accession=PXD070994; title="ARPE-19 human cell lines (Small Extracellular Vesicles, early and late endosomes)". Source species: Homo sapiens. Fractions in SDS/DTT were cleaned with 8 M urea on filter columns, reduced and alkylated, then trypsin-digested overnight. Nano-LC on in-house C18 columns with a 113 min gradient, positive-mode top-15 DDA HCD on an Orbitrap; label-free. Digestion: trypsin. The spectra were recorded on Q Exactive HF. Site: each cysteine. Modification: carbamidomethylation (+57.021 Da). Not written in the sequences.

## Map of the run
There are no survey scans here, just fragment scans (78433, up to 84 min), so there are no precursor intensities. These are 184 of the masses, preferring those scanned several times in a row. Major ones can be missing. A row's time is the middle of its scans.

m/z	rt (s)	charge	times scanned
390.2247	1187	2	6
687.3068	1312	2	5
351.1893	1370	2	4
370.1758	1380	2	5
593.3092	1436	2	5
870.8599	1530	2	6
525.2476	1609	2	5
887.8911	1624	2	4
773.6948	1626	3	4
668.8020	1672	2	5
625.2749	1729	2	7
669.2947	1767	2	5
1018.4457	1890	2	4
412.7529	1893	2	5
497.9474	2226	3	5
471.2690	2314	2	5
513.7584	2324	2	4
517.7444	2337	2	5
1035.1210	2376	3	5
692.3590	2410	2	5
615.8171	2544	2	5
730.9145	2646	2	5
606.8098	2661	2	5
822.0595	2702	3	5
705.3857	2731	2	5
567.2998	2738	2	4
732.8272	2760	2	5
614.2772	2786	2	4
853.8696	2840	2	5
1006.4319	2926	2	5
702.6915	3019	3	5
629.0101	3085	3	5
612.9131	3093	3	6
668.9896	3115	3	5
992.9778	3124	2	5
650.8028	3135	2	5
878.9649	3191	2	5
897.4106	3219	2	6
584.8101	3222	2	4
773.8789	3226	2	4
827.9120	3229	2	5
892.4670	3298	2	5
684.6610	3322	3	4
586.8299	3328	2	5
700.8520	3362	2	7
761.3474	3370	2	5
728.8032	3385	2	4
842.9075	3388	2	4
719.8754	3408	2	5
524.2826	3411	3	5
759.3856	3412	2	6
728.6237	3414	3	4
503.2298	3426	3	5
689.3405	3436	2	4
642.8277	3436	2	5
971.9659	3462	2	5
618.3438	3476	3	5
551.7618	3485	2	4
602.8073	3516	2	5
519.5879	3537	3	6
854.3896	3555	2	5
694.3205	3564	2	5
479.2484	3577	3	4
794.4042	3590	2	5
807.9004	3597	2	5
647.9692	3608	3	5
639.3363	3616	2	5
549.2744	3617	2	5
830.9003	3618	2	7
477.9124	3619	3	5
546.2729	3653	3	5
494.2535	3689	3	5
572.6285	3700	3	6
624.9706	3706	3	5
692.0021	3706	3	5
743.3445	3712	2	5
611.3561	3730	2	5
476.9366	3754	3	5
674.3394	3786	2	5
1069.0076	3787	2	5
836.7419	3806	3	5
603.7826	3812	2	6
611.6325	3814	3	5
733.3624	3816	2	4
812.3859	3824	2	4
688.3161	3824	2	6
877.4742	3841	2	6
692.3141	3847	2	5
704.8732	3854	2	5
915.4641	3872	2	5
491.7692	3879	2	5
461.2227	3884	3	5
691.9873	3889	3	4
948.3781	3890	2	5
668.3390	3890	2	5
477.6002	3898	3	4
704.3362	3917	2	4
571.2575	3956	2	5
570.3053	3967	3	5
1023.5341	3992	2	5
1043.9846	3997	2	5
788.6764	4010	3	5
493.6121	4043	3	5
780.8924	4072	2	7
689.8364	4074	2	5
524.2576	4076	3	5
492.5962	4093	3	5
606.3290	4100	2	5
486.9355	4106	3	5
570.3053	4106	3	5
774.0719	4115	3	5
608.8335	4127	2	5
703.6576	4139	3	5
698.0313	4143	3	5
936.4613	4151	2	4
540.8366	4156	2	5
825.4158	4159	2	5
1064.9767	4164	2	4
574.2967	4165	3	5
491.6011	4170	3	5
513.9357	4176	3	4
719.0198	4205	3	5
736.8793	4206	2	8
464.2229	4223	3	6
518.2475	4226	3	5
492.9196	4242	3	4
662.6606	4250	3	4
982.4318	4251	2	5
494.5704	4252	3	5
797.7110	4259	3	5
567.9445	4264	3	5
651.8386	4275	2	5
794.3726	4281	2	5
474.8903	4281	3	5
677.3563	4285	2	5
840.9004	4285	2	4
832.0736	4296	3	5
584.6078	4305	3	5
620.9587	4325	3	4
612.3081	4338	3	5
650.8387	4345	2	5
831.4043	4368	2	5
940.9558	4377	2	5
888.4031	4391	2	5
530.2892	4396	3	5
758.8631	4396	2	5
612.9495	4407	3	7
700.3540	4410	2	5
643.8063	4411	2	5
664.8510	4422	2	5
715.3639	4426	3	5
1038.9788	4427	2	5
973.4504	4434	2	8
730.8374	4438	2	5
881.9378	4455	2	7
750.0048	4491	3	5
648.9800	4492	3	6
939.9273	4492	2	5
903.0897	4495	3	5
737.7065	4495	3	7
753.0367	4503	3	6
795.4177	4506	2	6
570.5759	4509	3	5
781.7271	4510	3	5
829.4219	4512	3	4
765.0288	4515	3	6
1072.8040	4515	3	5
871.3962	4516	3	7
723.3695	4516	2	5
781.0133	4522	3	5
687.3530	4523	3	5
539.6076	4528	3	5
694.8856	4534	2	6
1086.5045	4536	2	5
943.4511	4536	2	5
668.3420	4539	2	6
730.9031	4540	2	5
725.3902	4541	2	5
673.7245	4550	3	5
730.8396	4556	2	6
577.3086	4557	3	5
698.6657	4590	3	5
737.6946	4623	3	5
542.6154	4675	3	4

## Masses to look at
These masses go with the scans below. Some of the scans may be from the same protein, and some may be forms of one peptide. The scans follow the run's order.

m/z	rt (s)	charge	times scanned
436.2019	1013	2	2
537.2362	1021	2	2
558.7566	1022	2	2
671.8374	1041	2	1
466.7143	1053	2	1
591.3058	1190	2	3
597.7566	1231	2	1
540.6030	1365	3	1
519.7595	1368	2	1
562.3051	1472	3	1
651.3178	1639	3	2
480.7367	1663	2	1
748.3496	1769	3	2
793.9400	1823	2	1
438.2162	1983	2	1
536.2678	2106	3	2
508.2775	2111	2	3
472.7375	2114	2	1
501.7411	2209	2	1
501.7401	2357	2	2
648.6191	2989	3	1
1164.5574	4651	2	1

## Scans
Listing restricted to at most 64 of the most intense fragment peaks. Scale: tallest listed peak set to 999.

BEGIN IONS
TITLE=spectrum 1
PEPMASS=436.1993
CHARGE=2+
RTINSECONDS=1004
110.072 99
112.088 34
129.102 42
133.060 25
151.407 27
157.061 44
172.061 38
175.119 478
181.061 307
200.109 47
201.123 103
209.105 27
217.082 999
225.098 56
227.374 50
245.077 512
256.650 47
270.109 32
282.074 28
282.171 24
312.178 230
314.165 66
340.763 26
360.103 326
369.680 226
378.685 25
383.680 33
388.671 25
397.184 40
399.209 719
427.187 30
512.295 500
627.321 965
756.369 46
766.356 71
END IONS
Top hit: DEDLSHR (very high)
Source protein: Putative divalent cation/proton antiporter TMEM165 (TMEM165, Q9HC07)
Annotated peaks:
* 110.072 = immonium H
* 112.088 = immonium R-NH3
* 175.119 = y1+
* 201.123 = int LS
* 217.082 = a2+
* 225.098 = int SH
* 245.077 = b2+
* 256.650 = y4++
* 312.178 = y2+
* 314.165 = y5++
* 360.103 = b3+
* 369.680 = y6-H2O++
* 378.685 = y6++
* 399.209 = y3+
* 512.295 = y4+
* 627.321 = y5+
* 756.369 = y6+

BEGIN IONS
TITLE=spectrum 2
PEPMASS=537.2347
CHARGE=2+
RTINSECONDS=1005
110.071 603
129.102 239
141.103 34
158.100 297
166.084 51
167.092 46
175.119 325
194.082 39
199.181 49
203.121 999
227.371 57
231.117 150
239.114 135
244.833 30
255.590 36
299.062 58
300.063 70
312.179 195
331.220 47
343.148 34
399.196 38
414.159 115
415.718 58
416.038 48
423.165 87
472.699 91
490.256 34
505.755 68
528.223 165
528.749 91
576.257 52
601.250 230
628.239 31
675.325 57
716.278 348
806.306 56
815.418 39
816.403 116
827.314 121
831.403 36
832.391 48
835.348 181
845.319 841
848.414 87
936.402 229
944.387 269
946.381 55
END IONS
Top hit: HTCVCPSGR (very high)
Source protein: Protocadherin Fat 1 (FAT1, Q14517)
Annotated peaks:
* 110.071 = immonium H
* 175.119 = y1+
* 239.114 = b2+
* 399.196 = y4-NH3+
* 576.257 = y5+
* 675.325 = y6+
* 835.348 = y7+
* 936.402 = y8+
Probable second peptide in the scan: MVEDCEHR, charge 2, m/z 538.22; its peaks: b2+ 231.117, y2+ 312.179, y4+ 601.250, y5+ 716.278, y6+ 845.319, y7+ 944.387

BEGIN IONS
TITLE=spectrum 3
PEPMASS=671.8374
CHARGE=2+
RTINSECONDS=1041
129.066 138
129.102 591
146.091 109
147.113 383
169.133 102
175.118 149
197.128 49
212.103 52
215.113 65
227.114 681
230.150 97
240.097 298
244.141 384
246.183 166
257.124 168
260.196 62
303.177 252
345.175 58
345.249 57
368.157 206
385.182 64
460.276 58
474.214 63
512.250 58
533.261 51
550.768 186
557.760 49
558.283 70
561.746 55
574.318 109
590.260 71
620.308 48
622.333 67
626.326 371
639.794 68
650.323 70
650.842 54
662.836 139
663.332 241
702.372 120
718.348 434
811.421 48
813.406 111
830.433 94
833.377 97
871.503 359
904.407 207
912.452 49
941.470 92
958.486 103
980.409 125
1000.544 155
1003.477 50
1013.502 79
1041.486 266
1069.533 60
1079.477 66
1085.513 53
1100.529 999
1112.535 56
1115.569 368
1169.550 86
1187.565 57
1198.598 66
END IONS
Top hit: QQQQQQNDVVK (very high)
Source protein: Ras-related protein Rab-35 (RAB35, Q15286)
Annotated peaks:
* 129.102 = y1-H2O+
* 147.113 = y1+
* 240.097 = b2-NH3+
* 246.183 = y2+
* 257.124 = b2+
* 345.249 = y3+
* 368.157 = b3-NH3+
* 385.182 = b3+
* 460.276 = y4+
* 574.318 = y5+
* 662.836 = prec-H2O++
* 702.372 = y6+
* 813.406 = y7-NH3+
* 830.433 = y7+
* 941.470 = y8-NH3+
* 958.486 = y8+
* 980.409 = b8-H2O+
* 1069.533 = y9-NH3+
* 1079.477 = b9-H2O+

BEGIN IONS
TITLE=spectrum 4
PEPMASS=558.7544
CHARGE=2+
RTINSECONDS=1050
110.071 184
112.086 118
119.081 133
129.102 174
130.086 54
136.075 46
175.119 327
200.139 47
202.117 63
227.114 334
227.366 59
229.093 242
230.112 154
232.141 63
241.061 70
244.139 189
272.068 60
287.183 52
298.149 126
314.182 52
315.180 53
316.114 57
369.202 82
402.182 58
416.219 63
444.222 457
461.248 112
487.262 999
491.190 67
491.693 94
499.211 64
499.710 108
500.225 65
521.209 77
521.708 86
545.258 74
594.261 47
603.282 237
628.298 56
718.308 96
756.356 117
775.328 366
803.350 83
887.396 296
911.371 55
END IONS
Top hit: TQMQQMHGR (very high)
Source protein: Ephrin type-A receptor 4 (EPHA4, P54764)
Annotated peaks:
* 110.071 = immonium H
* 112.086 = immonium R-NH3
* 175.119 = y1+
* 202.117 = a2+
* 230.112 = b2+
* 232.141 = y2+
* 369.202 = y3+
* 628.298 = y5+
* 756.356 = y6+
* 887.396 = y7+

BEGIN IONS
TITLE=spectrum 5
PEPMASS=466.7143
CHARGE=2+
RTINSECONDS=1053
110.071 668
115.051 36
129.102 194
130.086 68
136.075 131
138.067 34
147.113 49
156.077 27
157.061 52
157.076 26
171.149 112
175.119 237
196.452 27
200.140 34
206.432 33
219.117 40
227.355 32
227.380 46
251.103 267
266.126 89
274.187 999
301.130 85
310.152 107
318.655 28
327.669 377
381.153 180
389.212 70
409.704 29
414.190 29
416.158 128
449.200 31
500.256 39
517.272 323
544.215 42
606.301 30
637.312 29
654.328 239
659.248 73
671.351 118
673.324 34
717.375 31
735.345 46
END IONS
Top hit: DYHQDVR (very high)
Source protein: Discoidin, CUB and LCCL domain-containing protein 2 (DCBLD2, Q96PD2)
Annotated peaks:
* 110.071 = immonium H
* 136.075 = immonium Y
* 175.119 = y1+
* 251.103 = a2+
* 266.126 = int HQ
* 274.187 = y2+
* 301.130 = int YH
* 327.669 = y5++
* 381.153 = int HQD
* 389.212 = y3+
* 416.158 = b3+
* 517.272 = y4+
* 544.215 = b4+
* 637.312 = y5-NH3+
* 654.328 = y5+
* 659.248 = b5+

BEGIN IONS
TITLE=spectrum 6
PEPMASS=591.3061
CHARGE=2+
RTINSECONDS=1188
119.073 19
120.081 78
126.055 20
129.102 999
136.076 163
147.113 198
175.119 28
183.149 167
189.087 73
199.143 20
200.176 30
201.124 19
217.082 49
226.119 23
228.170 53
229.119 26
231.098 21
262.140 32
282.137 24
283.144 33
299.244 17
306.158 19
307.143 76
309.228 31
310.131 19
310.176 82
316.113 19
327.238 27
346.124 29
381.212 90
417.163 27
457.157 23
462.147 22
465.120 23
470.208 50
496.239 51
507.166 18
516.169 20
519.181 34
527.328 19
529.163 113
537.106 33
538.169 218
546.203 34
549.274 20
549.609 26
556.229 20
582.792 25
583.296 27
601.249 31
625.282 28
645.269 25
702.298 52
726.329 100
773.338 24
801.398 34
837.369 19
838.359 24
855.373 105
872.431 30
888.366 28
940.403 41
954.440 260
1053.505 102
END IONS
Top hit: KVVETEDAYK (very high)
Source protein: Ras-related protein Rab-35 (RAB35, Q15286)
Annotated peaks:
* 129.102 = y1-H2O+
* 136.076 = immonium Y
* 147.113 = y1+
* 200.176 = a2+
* 228.170 = b2+
* 299.244 = a3+
* 309.228 = b3-H2O+
* 310.176 = y2+
* 316.113 = int EDA
* 327.238 = b3+
* 346.124 = int TED
* 381.212 = y3+
* 417.163 = int TEDA
* 496.239 = y4+
* 582.792 = prec-NH3++
* 583.296 = prec-NH3++ iso1
* 625.282 = y5+
* 726.329 = y6+
* 801.398 = b7+
* 837.369 = y7-H2O+
* 855.373 = y7+
* 872.431 = b8+
* 954.440 = y8+
* 1053.505 = y9+

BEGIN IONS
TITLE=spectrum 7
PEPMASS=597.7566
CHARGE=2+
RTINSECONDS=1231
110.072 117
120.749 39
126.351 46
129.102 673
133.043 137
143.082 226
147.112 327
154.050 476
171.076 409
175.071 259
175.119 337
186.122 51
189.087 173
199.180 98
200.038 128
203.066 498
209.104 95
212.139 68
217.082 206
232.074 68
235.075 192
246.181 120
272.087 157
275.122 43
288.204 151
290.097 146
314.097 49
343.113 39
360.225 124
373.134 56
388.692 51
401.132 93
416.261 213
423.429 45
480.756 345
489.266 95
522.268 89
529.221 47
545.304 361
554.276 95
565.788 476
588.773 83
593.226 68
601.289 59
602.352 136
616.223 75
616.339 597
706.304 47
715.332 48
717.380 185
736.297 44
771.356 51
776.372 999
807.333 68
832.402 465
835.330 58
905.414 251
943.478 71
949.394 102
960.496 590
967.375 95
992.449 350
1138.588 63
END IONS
Top hit: SDSECAEQLR (very high)
Source protein: Phospholipid-transporting ATPase IF (ATP11B, Q9Y2G3)
Annotated peaks:
* 133.043 = immonium C(cam)
* 175.071 = a2+
* 175.119 = y1+
* 203.066 = b2+
* 272.087 = b3-H2O+
* 288.204 = y2+
* 290.097 = b3+
* 388.692 = y6++
* 401.132 = b4-H2O+
* 416.261 = y3+
* 545.304 = y4+
* 616.339 = y5+
* 776.372 = y6+
* 905.414 = y7+
* 992.449 = y8+

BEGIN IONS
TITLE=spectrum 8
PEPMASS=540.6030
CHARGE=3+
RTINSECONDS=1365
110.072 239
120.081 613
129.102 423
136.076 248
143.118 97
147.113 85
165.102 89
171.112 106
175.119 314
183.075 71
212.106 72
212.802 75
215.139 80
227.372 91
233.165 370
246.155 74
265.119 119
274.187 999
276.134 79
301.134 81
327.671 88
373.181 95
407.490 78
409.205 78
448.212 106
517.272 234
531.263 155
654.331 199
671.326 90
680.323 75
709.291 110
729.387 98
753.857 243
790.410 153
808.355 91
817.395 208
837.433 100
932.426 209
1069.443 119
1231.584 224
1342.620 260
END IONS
Relative to scan 5, this peptide measures about 687.37 Da heavier. Shared peaks include scan 5's y1+, y2+, y4+, y5+ and y5++. Shifted by that mass: that scan's b4+ to 1231.584 (b10+ here).
Top hit: IFQGNKDYHQDVR (very high)
Source protein: Discoidin, CUB and LCCL domain-containing protein 2 (DCBLD2, Q96PD2)
Annotated peaks:
* 110.072 = immonium H
* 120.081 = immonium F
* 136.076 = immonium Y
* 175.119 = y1+
* 233.165 = a2+
* 274.187 = y2+
* 276.134 = int FQ
* 327.671 = y5++
* 409.205 = y6++
* 517.272 = y4+
* 654.331 = y5+
* 680.323 = y11++
* 753.857 = y12++
* 817.395 = y6+
* 932.426 = y7+
* 1231.584 = b10+
* 1342.620 = y11-NH3+

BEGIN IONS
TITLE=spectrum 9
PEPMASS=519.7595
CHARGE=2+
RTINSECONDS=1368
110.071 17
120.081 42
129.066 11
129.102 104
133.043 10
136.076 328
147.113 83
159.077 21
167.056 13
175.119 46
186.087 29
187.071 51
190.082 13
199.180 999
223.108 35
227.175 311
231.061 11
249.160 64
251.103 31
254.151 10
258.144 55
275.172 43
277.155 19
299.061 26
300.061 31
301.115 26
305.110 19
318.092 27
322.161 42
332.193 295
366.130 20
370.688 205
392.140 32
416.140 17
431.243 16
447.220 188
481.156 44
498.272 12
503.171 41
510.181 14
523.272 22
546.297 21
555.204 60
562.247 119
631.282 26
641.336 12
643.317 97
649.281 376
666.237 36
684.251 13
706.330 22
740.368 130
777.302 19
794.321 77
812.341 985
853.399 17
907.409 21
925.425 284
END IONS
Top hit: ILYSDDGQK (very high)
Source protein: Discoidin, CUB and LCCL domain-containing protein 2 (DCBLD2, Q96PD2)
Annotated peaks:
* 129.102 = y1-H2O+
* 136.076 = immonium Y
* 147.113 = y1+
* 186.087 = int GQ
* 199.180 = a2+
* 223.108 = int YS-CO
* 227.175 = b2+
* 231.061 = int DD
* 249.160 = int LY-CO
* 251.103 = int YS
* 258.144 = y2-NH3+
* 275.172 = y2+
* 277.155 = int LY
* 301.115 = int DGQ
* 318.092 = int SDD
* 332.193 = y3+
* 366.130 = int YSD
* 416.140 = int DDGQ
* 447.220 = y4+
* 481.156 = int YSDD
* 562.247 = y5+
* 649.281 = y6+
* 812.341 = y7+
* 907.409 = y8-H2O+
* 925.425 = y8+

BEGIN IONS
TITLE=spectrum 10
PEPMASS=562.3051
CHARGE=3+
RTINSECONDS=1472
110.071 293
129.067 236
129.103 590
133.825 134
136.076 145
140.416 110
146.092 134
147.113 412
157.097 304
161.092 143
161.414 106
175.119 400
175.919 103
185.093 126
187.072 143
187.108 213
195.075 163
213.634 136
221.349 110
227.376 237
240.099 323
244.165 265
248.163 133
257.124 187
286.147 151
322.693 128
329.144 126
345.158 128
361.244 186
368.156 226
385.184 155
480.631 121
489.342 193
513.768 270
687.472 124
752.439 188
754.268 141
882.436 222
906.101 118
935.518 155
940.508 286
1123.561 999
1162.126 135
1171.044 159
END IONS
Compared with scan 3, the neutral mass is about 342.23 Da heavier. Recurring here: scan 3's b2+, b3+ and y1+. Shifted by that mass: that scan's y3+ to 687.472 (y6+ here).
Top hit: QQQQQQNDVVKLTK (very high)
Source protein: Ras-related protein Rab-35 (RAB35, Q15286)
Annotated peaks:
* 129.103 = y1-H2O+
* 147.113 = y1+
* 240.099 = b2-NH3+
* 248.163 = y2+
* 257.124 = b2+
* 329.144 = int NDV
* 361.244 = y3+
* 368.156 = b3-NH3+
* 385.184 = b3+
* 489.342 = y4+
* 687.472 = y6+

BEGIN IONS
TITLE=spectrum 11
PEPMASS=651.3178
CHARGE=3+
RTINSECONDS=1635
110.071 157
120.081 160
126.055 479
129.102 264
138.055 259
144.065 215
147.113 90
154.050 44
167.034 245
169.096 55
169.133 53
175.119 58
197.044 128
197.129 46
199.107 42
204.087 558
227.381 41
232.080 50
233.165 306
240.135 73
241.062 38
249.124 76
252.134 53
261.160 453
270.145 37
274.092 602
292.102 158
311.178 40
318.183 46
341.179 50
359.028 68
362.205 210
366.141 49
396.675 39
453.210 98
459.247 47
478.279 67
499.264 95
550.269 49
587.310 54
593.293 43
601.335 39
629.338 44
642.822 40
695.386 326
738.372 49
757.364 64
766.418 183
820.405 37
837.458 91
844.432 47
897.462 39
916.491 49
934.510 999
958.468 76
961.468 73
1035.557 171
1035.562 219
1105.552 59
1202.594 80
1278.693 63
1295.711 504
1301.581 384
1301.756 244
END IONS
Top hit: IFTPAAPVHTNK with O-linked sugar of composition HexNAc1Hex1NeuAc1 (+656.228 Da); the site is not settled (high)
Source protein: Putative divalent cation/proton antiporter TMEM165 (TMEM165, Q9HC07)
Annotated peaks:
* 110.071 = immonium H
* 120.081 = immonium F
* 129.102 = y1-H2O+
* 138.055 = oxonium HexNAc fragment
* 144.065 = oxonium HexNAc fragment
* 147.113 = y1+
* 169.096 = int PA
* 169.133 = int PV-CO
* 197.129 = int PV
* 199.107 = int TP
* 204.087 = oxonium HexNAc
* 233.165 = a2+
* 240.135 = int PAA
* 249.124 = int FT
* 252.134 = int TPA-H2O
* 261.160 = b2+
* 270.145 = int TPA
* 274.092 = oxonium NeuAc-H2O
* 292.102 = oxonium NeuAc
* 341.179 = int TPAA
* 362.205 = b3+
* 366.141 = oxonium HexHexNAc
* 459.247 = y9-NH3++
* 499.264 = y4+
* 601.335 = b6+
* 695.386 = y6+
* 766.418 = y7+
* 837.458 = y8+
* 934.510 = b9+
* 1035.557 = y10+
* 1035.562 = b10+
* 1295.711 = Y0+

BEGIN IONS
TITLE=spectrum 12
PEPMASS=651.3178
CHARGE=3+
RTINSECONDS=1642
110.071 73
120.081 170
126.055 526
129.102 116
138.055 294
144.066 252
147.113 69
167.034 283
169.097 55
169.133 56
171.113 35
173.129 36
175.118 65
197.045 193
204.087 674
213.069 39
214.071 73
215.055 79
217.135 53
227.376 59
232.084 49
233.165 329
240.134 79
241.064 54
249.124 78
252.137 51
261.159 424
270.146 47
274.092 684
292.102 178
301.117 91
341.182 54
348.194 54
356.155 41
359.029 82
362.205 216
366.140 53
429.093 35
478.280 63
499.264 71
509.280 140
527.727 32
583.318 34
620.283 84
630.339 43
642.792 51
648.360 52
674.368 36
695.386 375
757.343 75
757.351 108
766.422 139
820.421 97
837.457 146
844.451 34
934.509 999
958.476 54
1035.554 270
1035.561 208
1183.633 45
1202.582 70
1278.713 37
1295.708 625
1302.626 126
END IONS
Top hit: IFTPAAPVHTNK + O-linked sugar of composition HexNAc1Hex1NeuAc1 (+656.228 Da) (site open) (high)
Source protein: Putative divalent cation/proton antiporter TMEM165 (TMEM165, Q9HC07)
Annotated peaks:
* 110.071 = immonium H
* 120.081 = immonium F
* 129.102 = y1-H2O+
* 138.055 = oxonium HexNAc fragment
* 144.066 = oxonium HexNAc fragment
* 147.113 = y1+
* 169.097 = int PA
* 204.087 = oxonium HexNAc
* 233.165 = a2+
* 240.134 = int PAA
* 249.124 = int FT
* 261.159 = b2+
* 270.146 = int TPA
* 274.092 = oxonium NeuAc-H2O
* 292.102 = oxonium NeuAc
* 341.182 = int TPAA
* 348.194 = y6++
* 362.205 = b3+
* 366.140 = oxonium HexHexNAc
* 499.264 = y4+
* 509.280 = b10-H2O++
* 583.318 = b6-H2O+
* 648.360 = Y0++
* 695.386 = y6+
* 766.422 = y7+
* 820.421 = y8-NH3+
* 837.457 = y8+
* 934.509 = b9+
* 1035.561 = b10+
* 1295.708 = Y0+

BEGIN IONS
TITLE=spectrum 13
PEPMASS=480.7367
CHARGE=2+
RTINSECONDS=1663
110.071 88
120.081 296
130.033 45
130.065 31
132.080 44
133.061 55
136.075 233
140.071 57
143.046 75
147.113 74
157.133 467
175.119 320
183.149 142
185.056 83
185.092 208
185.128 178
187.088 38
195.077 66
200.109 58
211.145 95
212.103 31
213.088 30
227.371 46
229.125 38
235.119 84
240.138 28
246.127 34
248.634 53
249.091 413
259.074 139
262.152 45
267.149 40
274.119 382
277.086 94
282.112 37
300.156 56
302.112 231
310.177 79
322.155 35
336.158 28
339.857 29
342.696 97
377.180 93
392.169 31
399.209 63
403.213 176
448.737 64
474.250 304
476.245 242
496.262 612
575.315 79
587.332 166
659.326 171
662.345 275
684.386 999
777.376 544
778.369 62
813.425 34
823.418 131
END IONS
Top hit: M(+15.99)EPLAPMR (very high)
Source protein: Transmembrane protein 181 (TMEM181, Q9P2C4)
Annotated peaks:
* 175.119 = y1+
* 213.088 = b2-CH4SO+
* 249.091 = a2+
* 259.074 = b2-H2O+
* 277.086 = b2+
* 342.696 = y6++
* 403.213 = y3+
* 448.737 = prec-CH4SO++
* 474.250 = y4+
* 587.332 = y5+
* 684.386 = y6+
* 813.425 = y7+
Probable second peptide in the scan: ALDSVVSDR, charge 2, m/z 481.25; its peaks: b2+ 185.128, b3+ 300.156, y3+ 377.180, y4+ 476.245, y5+ 575.315, y6+ 662.345, y7+ 777.376

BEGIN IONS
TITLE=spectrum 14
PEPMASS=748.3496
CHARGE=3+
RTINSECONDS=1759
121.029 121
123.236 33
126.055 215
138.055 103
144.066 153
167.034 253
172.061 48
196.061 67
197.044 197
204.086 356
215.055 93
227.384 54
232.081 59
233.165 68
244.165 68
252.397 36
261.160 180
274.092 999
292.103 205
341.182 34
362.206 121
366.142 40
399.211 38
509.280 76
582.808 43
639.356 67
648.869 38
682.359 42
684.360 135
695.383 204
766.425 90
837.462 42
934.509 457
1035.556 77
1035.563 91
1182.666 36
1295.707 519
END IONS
Top hit: IFTPAAPVHTNK, carrying O-linked sugar of composition HexNAc1Hex1NeuAc2 (+947.323 Da) at an undetermined site (high)
Source protein: Putative divalent cation/proton antiporter TMEM165 (TMEM165, Q9HC07)
Annotated peaks:
* 138.055 = oxonium HexNAc fragment
* 144.066 = oxonium HexNAc fragment
* 204.086 = oxonium HexNAc
* 233.165 = a2+
* 261.160 = b2+
* 274.092 = oxonium NeuAc-H2O
* 292.103 = oxonium NeuAc
* 341.182 = int TPAA
* 362.206 = b3+
* 366.142 = oxonium HexHexNAc
* 509.280 = b10-H2O++
* 582.808 = y11-H2O++
* 695.383 = y6+
* 766.425 = y7+
* 837.462 = y8+
* 934.509 = b9+
* 1035.556 = y10+
* 1035.563 = b10+
* 1295.707 = Y0+

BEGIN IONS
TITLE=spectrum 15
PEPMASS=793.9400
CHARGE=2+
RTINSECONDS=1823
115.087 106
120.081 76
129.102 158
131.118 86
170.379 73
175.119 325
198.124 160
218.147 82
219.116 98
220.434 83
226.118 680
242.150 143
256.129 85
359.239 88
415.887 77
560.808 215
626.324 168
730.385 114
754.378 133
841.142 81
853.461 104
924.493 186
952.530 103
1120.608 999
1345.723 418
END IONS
Top hit: LQPQPVAVQGPEPAR (high)
Source protein: Putative divalent cation/proton antiporter TMEM165 (TMEM165, Q9HC07)
Annotated peaks:
* 175.119 = y1+
* 198.124 = int QP-CO
* 226.118 = int QP
* 242.150 = b2+
* 560.808 = y11++
* 626.324 = y6+
* 754.378 = y7+
* 853.461 = y8+
* 924.493 = y9+
* 1120.608 = y11+
* 1345.723 = y13+

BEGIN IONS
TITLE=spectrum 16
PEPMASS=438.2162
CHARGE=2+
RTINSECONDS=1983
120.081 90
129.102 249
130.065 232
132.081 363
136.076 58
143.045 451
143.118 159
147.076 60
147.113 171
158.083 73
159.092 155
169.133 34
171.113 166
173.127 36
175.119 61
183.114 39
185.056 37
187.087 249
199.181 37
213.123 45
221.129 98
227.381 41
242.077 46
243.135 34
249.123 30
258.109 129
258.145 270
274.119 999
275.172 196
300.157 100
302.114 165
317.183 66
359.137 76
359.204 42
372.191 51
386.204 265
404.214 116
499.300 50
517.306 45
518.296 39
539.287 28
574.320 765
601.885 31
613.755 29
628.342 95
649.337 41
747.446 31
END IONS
Top hit: DWGIEQK (very high)
Source protein: Transmembrane protein 181 (TMEM181, Q9P2C4)
Annotated peaks:
* 129.102 = y1-H2O+
* 143.118 = int GI-CO
* 147.113 = y1+
* 159.092 = immonium W
* 171.113 = int GI
* 243.135 = int IE
* 258.109 = int EQ
* 258.145 = y2-NH3+
* 274.119 = a2+
* 275.172 = y2+
* 300.157 = int GIE
* 302.114 = b2+
* 359.137 = b3+
* 372.191 = y6-NH3++
* 386.204 = y3-H2O+
* 404.214 = y3+
* 574.320 = y5+

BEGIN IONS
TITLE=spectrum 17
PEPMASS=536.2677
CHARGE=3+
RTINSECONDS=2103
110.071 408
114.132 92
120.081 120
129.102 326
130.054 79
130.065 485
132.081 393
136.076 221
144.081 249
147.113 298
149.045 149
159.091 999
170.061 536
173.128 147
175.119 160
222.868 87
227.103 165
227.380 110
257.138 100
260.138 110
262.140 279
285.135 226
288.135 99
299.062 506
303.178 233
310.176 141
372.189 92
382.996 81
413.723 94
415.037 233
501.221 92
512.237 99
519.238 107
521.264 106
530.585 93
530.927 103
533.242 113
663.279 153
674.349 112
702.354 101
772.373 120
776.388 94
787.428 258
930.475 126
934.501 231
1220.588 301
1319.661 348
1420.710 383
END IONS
Top hit: WTVYREPGVEQDK (very high)
Source protein: Discoidin, CUB and LCCL domain-containing protein 2 (DCBLD2, Q96PD2)
Annotated peaks:
* 129.102 = y1-H2O+
* 136.076 = immonium Y
* 147.113 = y1+
* 159.091 = immonium W
* 260.138 = a2+
* 262.140 = y2+
* 288.135 = b2+
* 372.189 = y3-H2O+
* 519.238 = y4+
* 1220.588 = y10+
* 1319.661 = y11+
* 1420.710 = y12+

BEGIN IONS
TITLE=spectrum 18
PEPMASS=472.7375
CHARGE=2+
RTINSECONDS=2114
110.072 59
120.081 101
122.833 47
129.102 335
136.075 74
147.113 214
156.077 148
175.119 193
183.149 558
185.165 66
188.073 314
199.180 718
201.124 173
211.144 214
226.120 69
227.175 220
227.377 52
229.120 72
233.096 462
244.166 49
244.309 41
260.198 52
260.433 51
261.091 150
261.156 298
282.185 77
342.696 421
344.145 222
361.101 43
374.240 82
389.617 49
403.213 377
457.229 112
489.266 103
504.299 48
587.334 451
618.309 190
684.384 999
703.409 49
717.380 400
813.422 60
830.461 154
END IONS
Compared with scan 13, the neutral mass is about 16.00 Da lighter. The peaks in common include that scan's y1+, y3+, y5+, y6+, y6++ and y7+. Shifted by that mass: scan 13's b2+ to 261.091.
Top hit: MEPLAPMR (very high)
Source protein: Transmembrane protein 181 (TMEM181, Q9P2C4)
Annotated peaks:
* 175.119 = y1+
* 229.120 = y4-NH3++
* 233.096 = a2+
* 261.091 = b2+
* 342.696 = y6++
* 403.213 = y3+
* 457.229 = y4-NH3+
* 587.334 = y5+
* 684.384 = y6+
* 813.422 = y7+
Probable second peptide in the scan: LLVEDINK, charge 2, m/z 472.28; its peaks: y1+ 147.113, b2+ 227.175, y2+ 261.156, y3+ 374.240, y4+ 489.266, y5+ 618.309, y6+ 717.380, y7+ 830.461

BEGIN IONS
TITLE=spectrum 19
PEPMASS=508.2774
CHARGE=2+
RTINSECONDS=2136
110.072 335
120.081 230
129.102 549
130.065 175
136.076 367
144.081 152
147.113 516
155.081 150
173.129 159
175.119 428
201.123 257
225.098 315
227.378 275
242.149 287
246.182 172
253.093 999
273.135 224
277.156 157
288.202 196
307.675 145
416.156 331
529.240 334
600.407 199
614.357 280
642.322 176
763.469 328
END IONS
Top hit: DHYLLQVK (high)
Source protein: Protocadherin Fat 1 (FAT1, Q14517)
Annotated peaks:
* 110.072 = immonium H
* 129.102 = y1-H2O+
* 136.076 = immonium Y
* 147.113 = y1+
* 225.098 = a2+
* 242.149 = int LQ
* 246.182 = y2+
* 253.093 = b2+
* 277.156 = int YL
* 416.156 = b3+
* 529.240 = b4+
* 600.407 = y5+
* 642.322 = b5+
* 763.469 = y6+

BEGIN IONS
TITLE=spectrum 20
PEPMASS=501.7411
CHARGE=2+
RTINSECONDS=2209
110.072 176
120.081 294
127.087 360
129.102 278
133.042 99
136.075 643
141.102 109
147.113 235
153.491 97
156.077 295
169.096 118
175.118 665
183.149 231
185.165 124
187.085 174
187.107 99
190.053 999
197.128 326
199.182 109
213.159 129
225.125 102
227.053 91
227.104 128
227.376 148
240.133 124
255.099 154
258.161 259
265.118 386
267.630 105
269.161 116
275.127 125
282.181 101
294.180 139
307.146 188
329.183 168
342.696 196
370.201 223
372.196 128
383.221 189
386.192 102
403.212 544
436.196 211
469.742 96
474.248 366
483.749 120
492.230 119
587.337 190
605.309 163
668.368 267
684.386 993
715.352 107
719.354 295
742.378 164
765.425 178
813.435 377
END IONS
Against scan 13, this peptide measures about 42.01 Da heavier. Recurring here: scan 13's y1+, y3+, y4+, y5+, y6+, y6++ and y7+.
Top hit: (+42.01)-M(+15.99)EPLAPMR (very high)
Source protein: Transmembrane protein 181 (TMEM181, Q9P2C4)
Annotated peaks:
* 175.118 = y1+
* 190.053 = b1+
* 255.099 = b2-CH4SO+
* 282.181 = int PLA
* 342.696 = y6++
* 403.212 = y3+
* 469.742 = prec-CH4SO++
* 474.248 = y4+
* 587.337 = y5+
* 684.386 = y6+
* 813.435 = y7+

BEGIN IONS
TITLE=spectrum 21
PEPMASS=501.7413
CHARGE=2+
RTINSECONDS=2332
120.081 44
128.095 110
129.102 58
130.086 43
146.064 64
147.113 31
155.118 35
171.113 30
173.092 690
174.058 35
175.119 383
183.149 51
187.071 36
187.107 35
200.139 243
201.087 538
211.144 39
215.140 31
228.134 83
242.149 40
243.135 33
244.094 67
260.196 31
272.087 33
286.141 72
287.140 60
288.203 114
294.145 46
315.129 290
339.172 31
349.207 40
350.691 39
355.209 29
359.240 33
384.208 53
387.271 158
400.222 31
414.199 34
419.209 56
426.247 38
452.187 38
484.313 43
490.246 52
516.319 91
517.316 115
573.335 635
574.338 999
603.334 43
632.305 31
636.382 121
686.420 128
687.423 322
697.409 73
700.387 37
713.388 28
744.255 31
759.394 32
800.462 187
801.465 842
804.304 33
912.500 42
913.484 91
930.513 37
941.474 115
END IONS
Top hit: (+42.01)-MEPLAPM(+15.99)R (high)
Source protein: Transmembrane protein 181 (TMEM181, Q9P2C4)
Annotated peaks:
* 146.064 = a1+
* 174.058 = b1+
* 175.119 = y1+
* 350.691 = y6++
* 355.209 = y3-CH4SO+
* 419.209 = y3+
* 426.247 = y4-CH4SO+
* 490.246 = y4+
* 603.334 = y5+
* 636.382 = y6-CH4SO+
* 700.387 = y6+
Probable second peptide in the scan: AENLGEVLR, charge 2, m/z 500.77; its peaks: b2+ 201.087, y2+ 288.203, b3+ 315.129, y3+ 387.271, y4+ 516.319, y5+ 573.335, y6+ 686.420, y7+ 800.462

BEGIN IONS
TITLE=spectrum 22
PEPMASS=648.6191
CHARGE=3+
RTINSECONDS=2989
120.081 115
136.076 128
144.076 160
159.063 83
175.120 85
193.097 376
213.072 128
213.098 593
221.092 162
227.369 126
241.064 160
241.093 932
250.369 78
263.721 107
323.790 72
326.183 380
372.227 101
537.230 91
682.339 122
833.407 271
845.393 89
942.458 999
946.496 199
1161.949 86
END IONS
Top hit: no confident match

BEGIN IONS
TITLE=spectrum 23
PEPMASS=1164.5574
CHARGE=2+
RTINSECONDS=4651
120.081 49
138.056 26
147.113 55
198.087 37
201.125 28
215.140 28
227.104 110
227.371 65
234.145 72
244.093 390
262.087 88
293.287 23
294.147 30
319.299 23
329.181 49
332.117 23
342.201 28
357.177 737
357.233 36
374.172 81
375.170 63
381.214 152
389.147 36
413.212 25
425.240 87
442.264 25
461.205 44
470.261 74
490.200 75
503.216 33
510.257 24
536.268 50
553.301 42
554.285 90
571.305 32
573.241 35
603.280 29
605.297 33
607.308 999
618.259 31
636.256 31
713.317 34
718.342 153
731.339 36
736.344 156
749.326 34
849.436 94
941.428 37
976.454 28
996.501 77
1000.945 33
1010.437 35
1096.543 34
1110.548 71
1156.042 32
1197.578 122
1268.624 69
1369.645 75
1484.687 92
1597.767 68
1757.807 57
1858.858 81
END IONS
Top hit: QDLITCLDTASNFLEPEFSK (very high)
Source protein: Discoidin, CUB and LCCL domain-containing protein 2 (DCBLD2, Q96PD2)
Annotated peaks:
* 120.081 = immonium F
* 147.113 = y1+
* 215.140 = int IT
* 227.104 = int EP
* 234.145 = y2+
* 244.093 = b2+
* 262.087 = int TC
* 329.181 = a3+
* 342.201 = int DLI
* 357.177 = b3+
* 374.172 = int PEF
* 375.170 = int ITC
* 381.214 = y3+
* 389.147 = int CLD
* 442.264 = a4+
* 461.205 = int PEFS
* 470.261 = b4+
* 490.200 = int TCLD
* 503.216 = int EPEF
* 510.257 = y4+
* 553.301 = b5-H2O+
* 554.285 = b5-NH3+
* 571.305 = b5+
* 607.308 = y5+
* 718.342 = y6-H2O+
* 731.339 = b6+
* 736.344 = y6+
* 849.436 = y7+
* 996.501 = y8+
* 1110.548 = y9+
* 1156.042 = prec-NH3++
* 1197.578 = y10+
* 1268.624 = y11+
* 1484.687 = y13+
* 1597.767 = y14+
* 1757.807 = y15+
* 1858.858 = y16+

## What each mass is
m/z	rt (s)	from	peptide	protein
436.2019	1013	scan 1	DEDLSHR	TMEM165
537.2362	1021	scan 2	HTCVCPSGR	FAT1
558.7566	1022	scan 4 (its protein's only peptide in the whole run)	TQMQQMHGR	EPHA4 (rests on one peptide)
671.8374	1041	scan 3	QQQQQQNDVVK	RAB35
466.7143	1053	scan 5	DYHQDVR	DCBLD2
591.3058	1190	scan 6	KVVETEDAYK	RAB35
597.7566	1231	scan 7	SDSECAEQLR	ATP11B
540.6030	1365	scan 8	IFQGNKDYHQDVR	DCBLD2
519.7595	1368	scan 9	ILYSDDGQK	DCBLD2
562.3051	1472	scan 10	QQQQQQNDVVKLTK	RAB35
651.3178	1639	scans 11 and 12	IFTPAAPVHTNK and O-linked sugar of composition HexNAc1Hex1NeuAc1 (+656.228 Da), position not fixed by the fragments	TMEM165
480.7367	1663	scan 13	M(+15.99)EPLAPMR	TMEM181
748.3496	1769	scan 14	IFTPAAPVHTNK plus O-linked sugar of composition HexNAc1Hex1NeuAc2 (+947.323 Da), site not determined	TMEM165
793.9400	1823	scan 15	LQPQPVAVQGPEPAR	TMEM165
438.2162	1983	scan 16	DWGIEQK	TMEM181
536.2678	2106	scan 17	WTVYREPGVEQDK	DCBLD2
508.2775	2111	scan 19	DHYLLQVK	FAT1
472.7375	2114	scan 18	MEPLAPMR	TMEM181
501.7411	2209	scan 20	(+42.01)-M(+15.99)EPLAPMR	TMEM181
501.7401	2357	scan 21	(+42.01)-MEPLAPM(+15.99)R	TMEM181
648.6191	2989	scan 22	not assigned	-
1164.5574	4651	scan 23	QDLITCLDTASNFLEPEFSK	DCBLD2

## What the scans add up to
- Scans 1, 11, 12, 14 and 15: 3 peptides of Putative divalent cation/proton antiporter TMEM165 (TMEM165, Q9HC07). These scans cover residues 36-42, 53-67 and 71-82 of its 324 residues.
- Scans 2 and 19: 2 peptides of Protocadherin Fat 1 (FAT1, Q14517). These scans cover residues 3509-3516 and 3814-3822 of its 4588 residues.
- Scans 3, 6 and 10: 3 peptides of Ras-related protein Rab-35 (RAB35, Q15286). These scans cover residues 128-137 and 179-192 of its 201 residues.
- Scans 5, 8, 9, 17 and 23: 5 peptides of Discoidin, CUB and LCCL domain-containing protein 2 (DCBLD2, Q96PD2). These scans cover residues 190-209 and 383-417 of its 775 residues.
- Scans 13, 16, 18, 20 and 21: 2 peptides of Transmembrane protein 181 (TMEM181, Q9P2C4). These scans cover residues 1-8 and 205-211 of its 475 residues.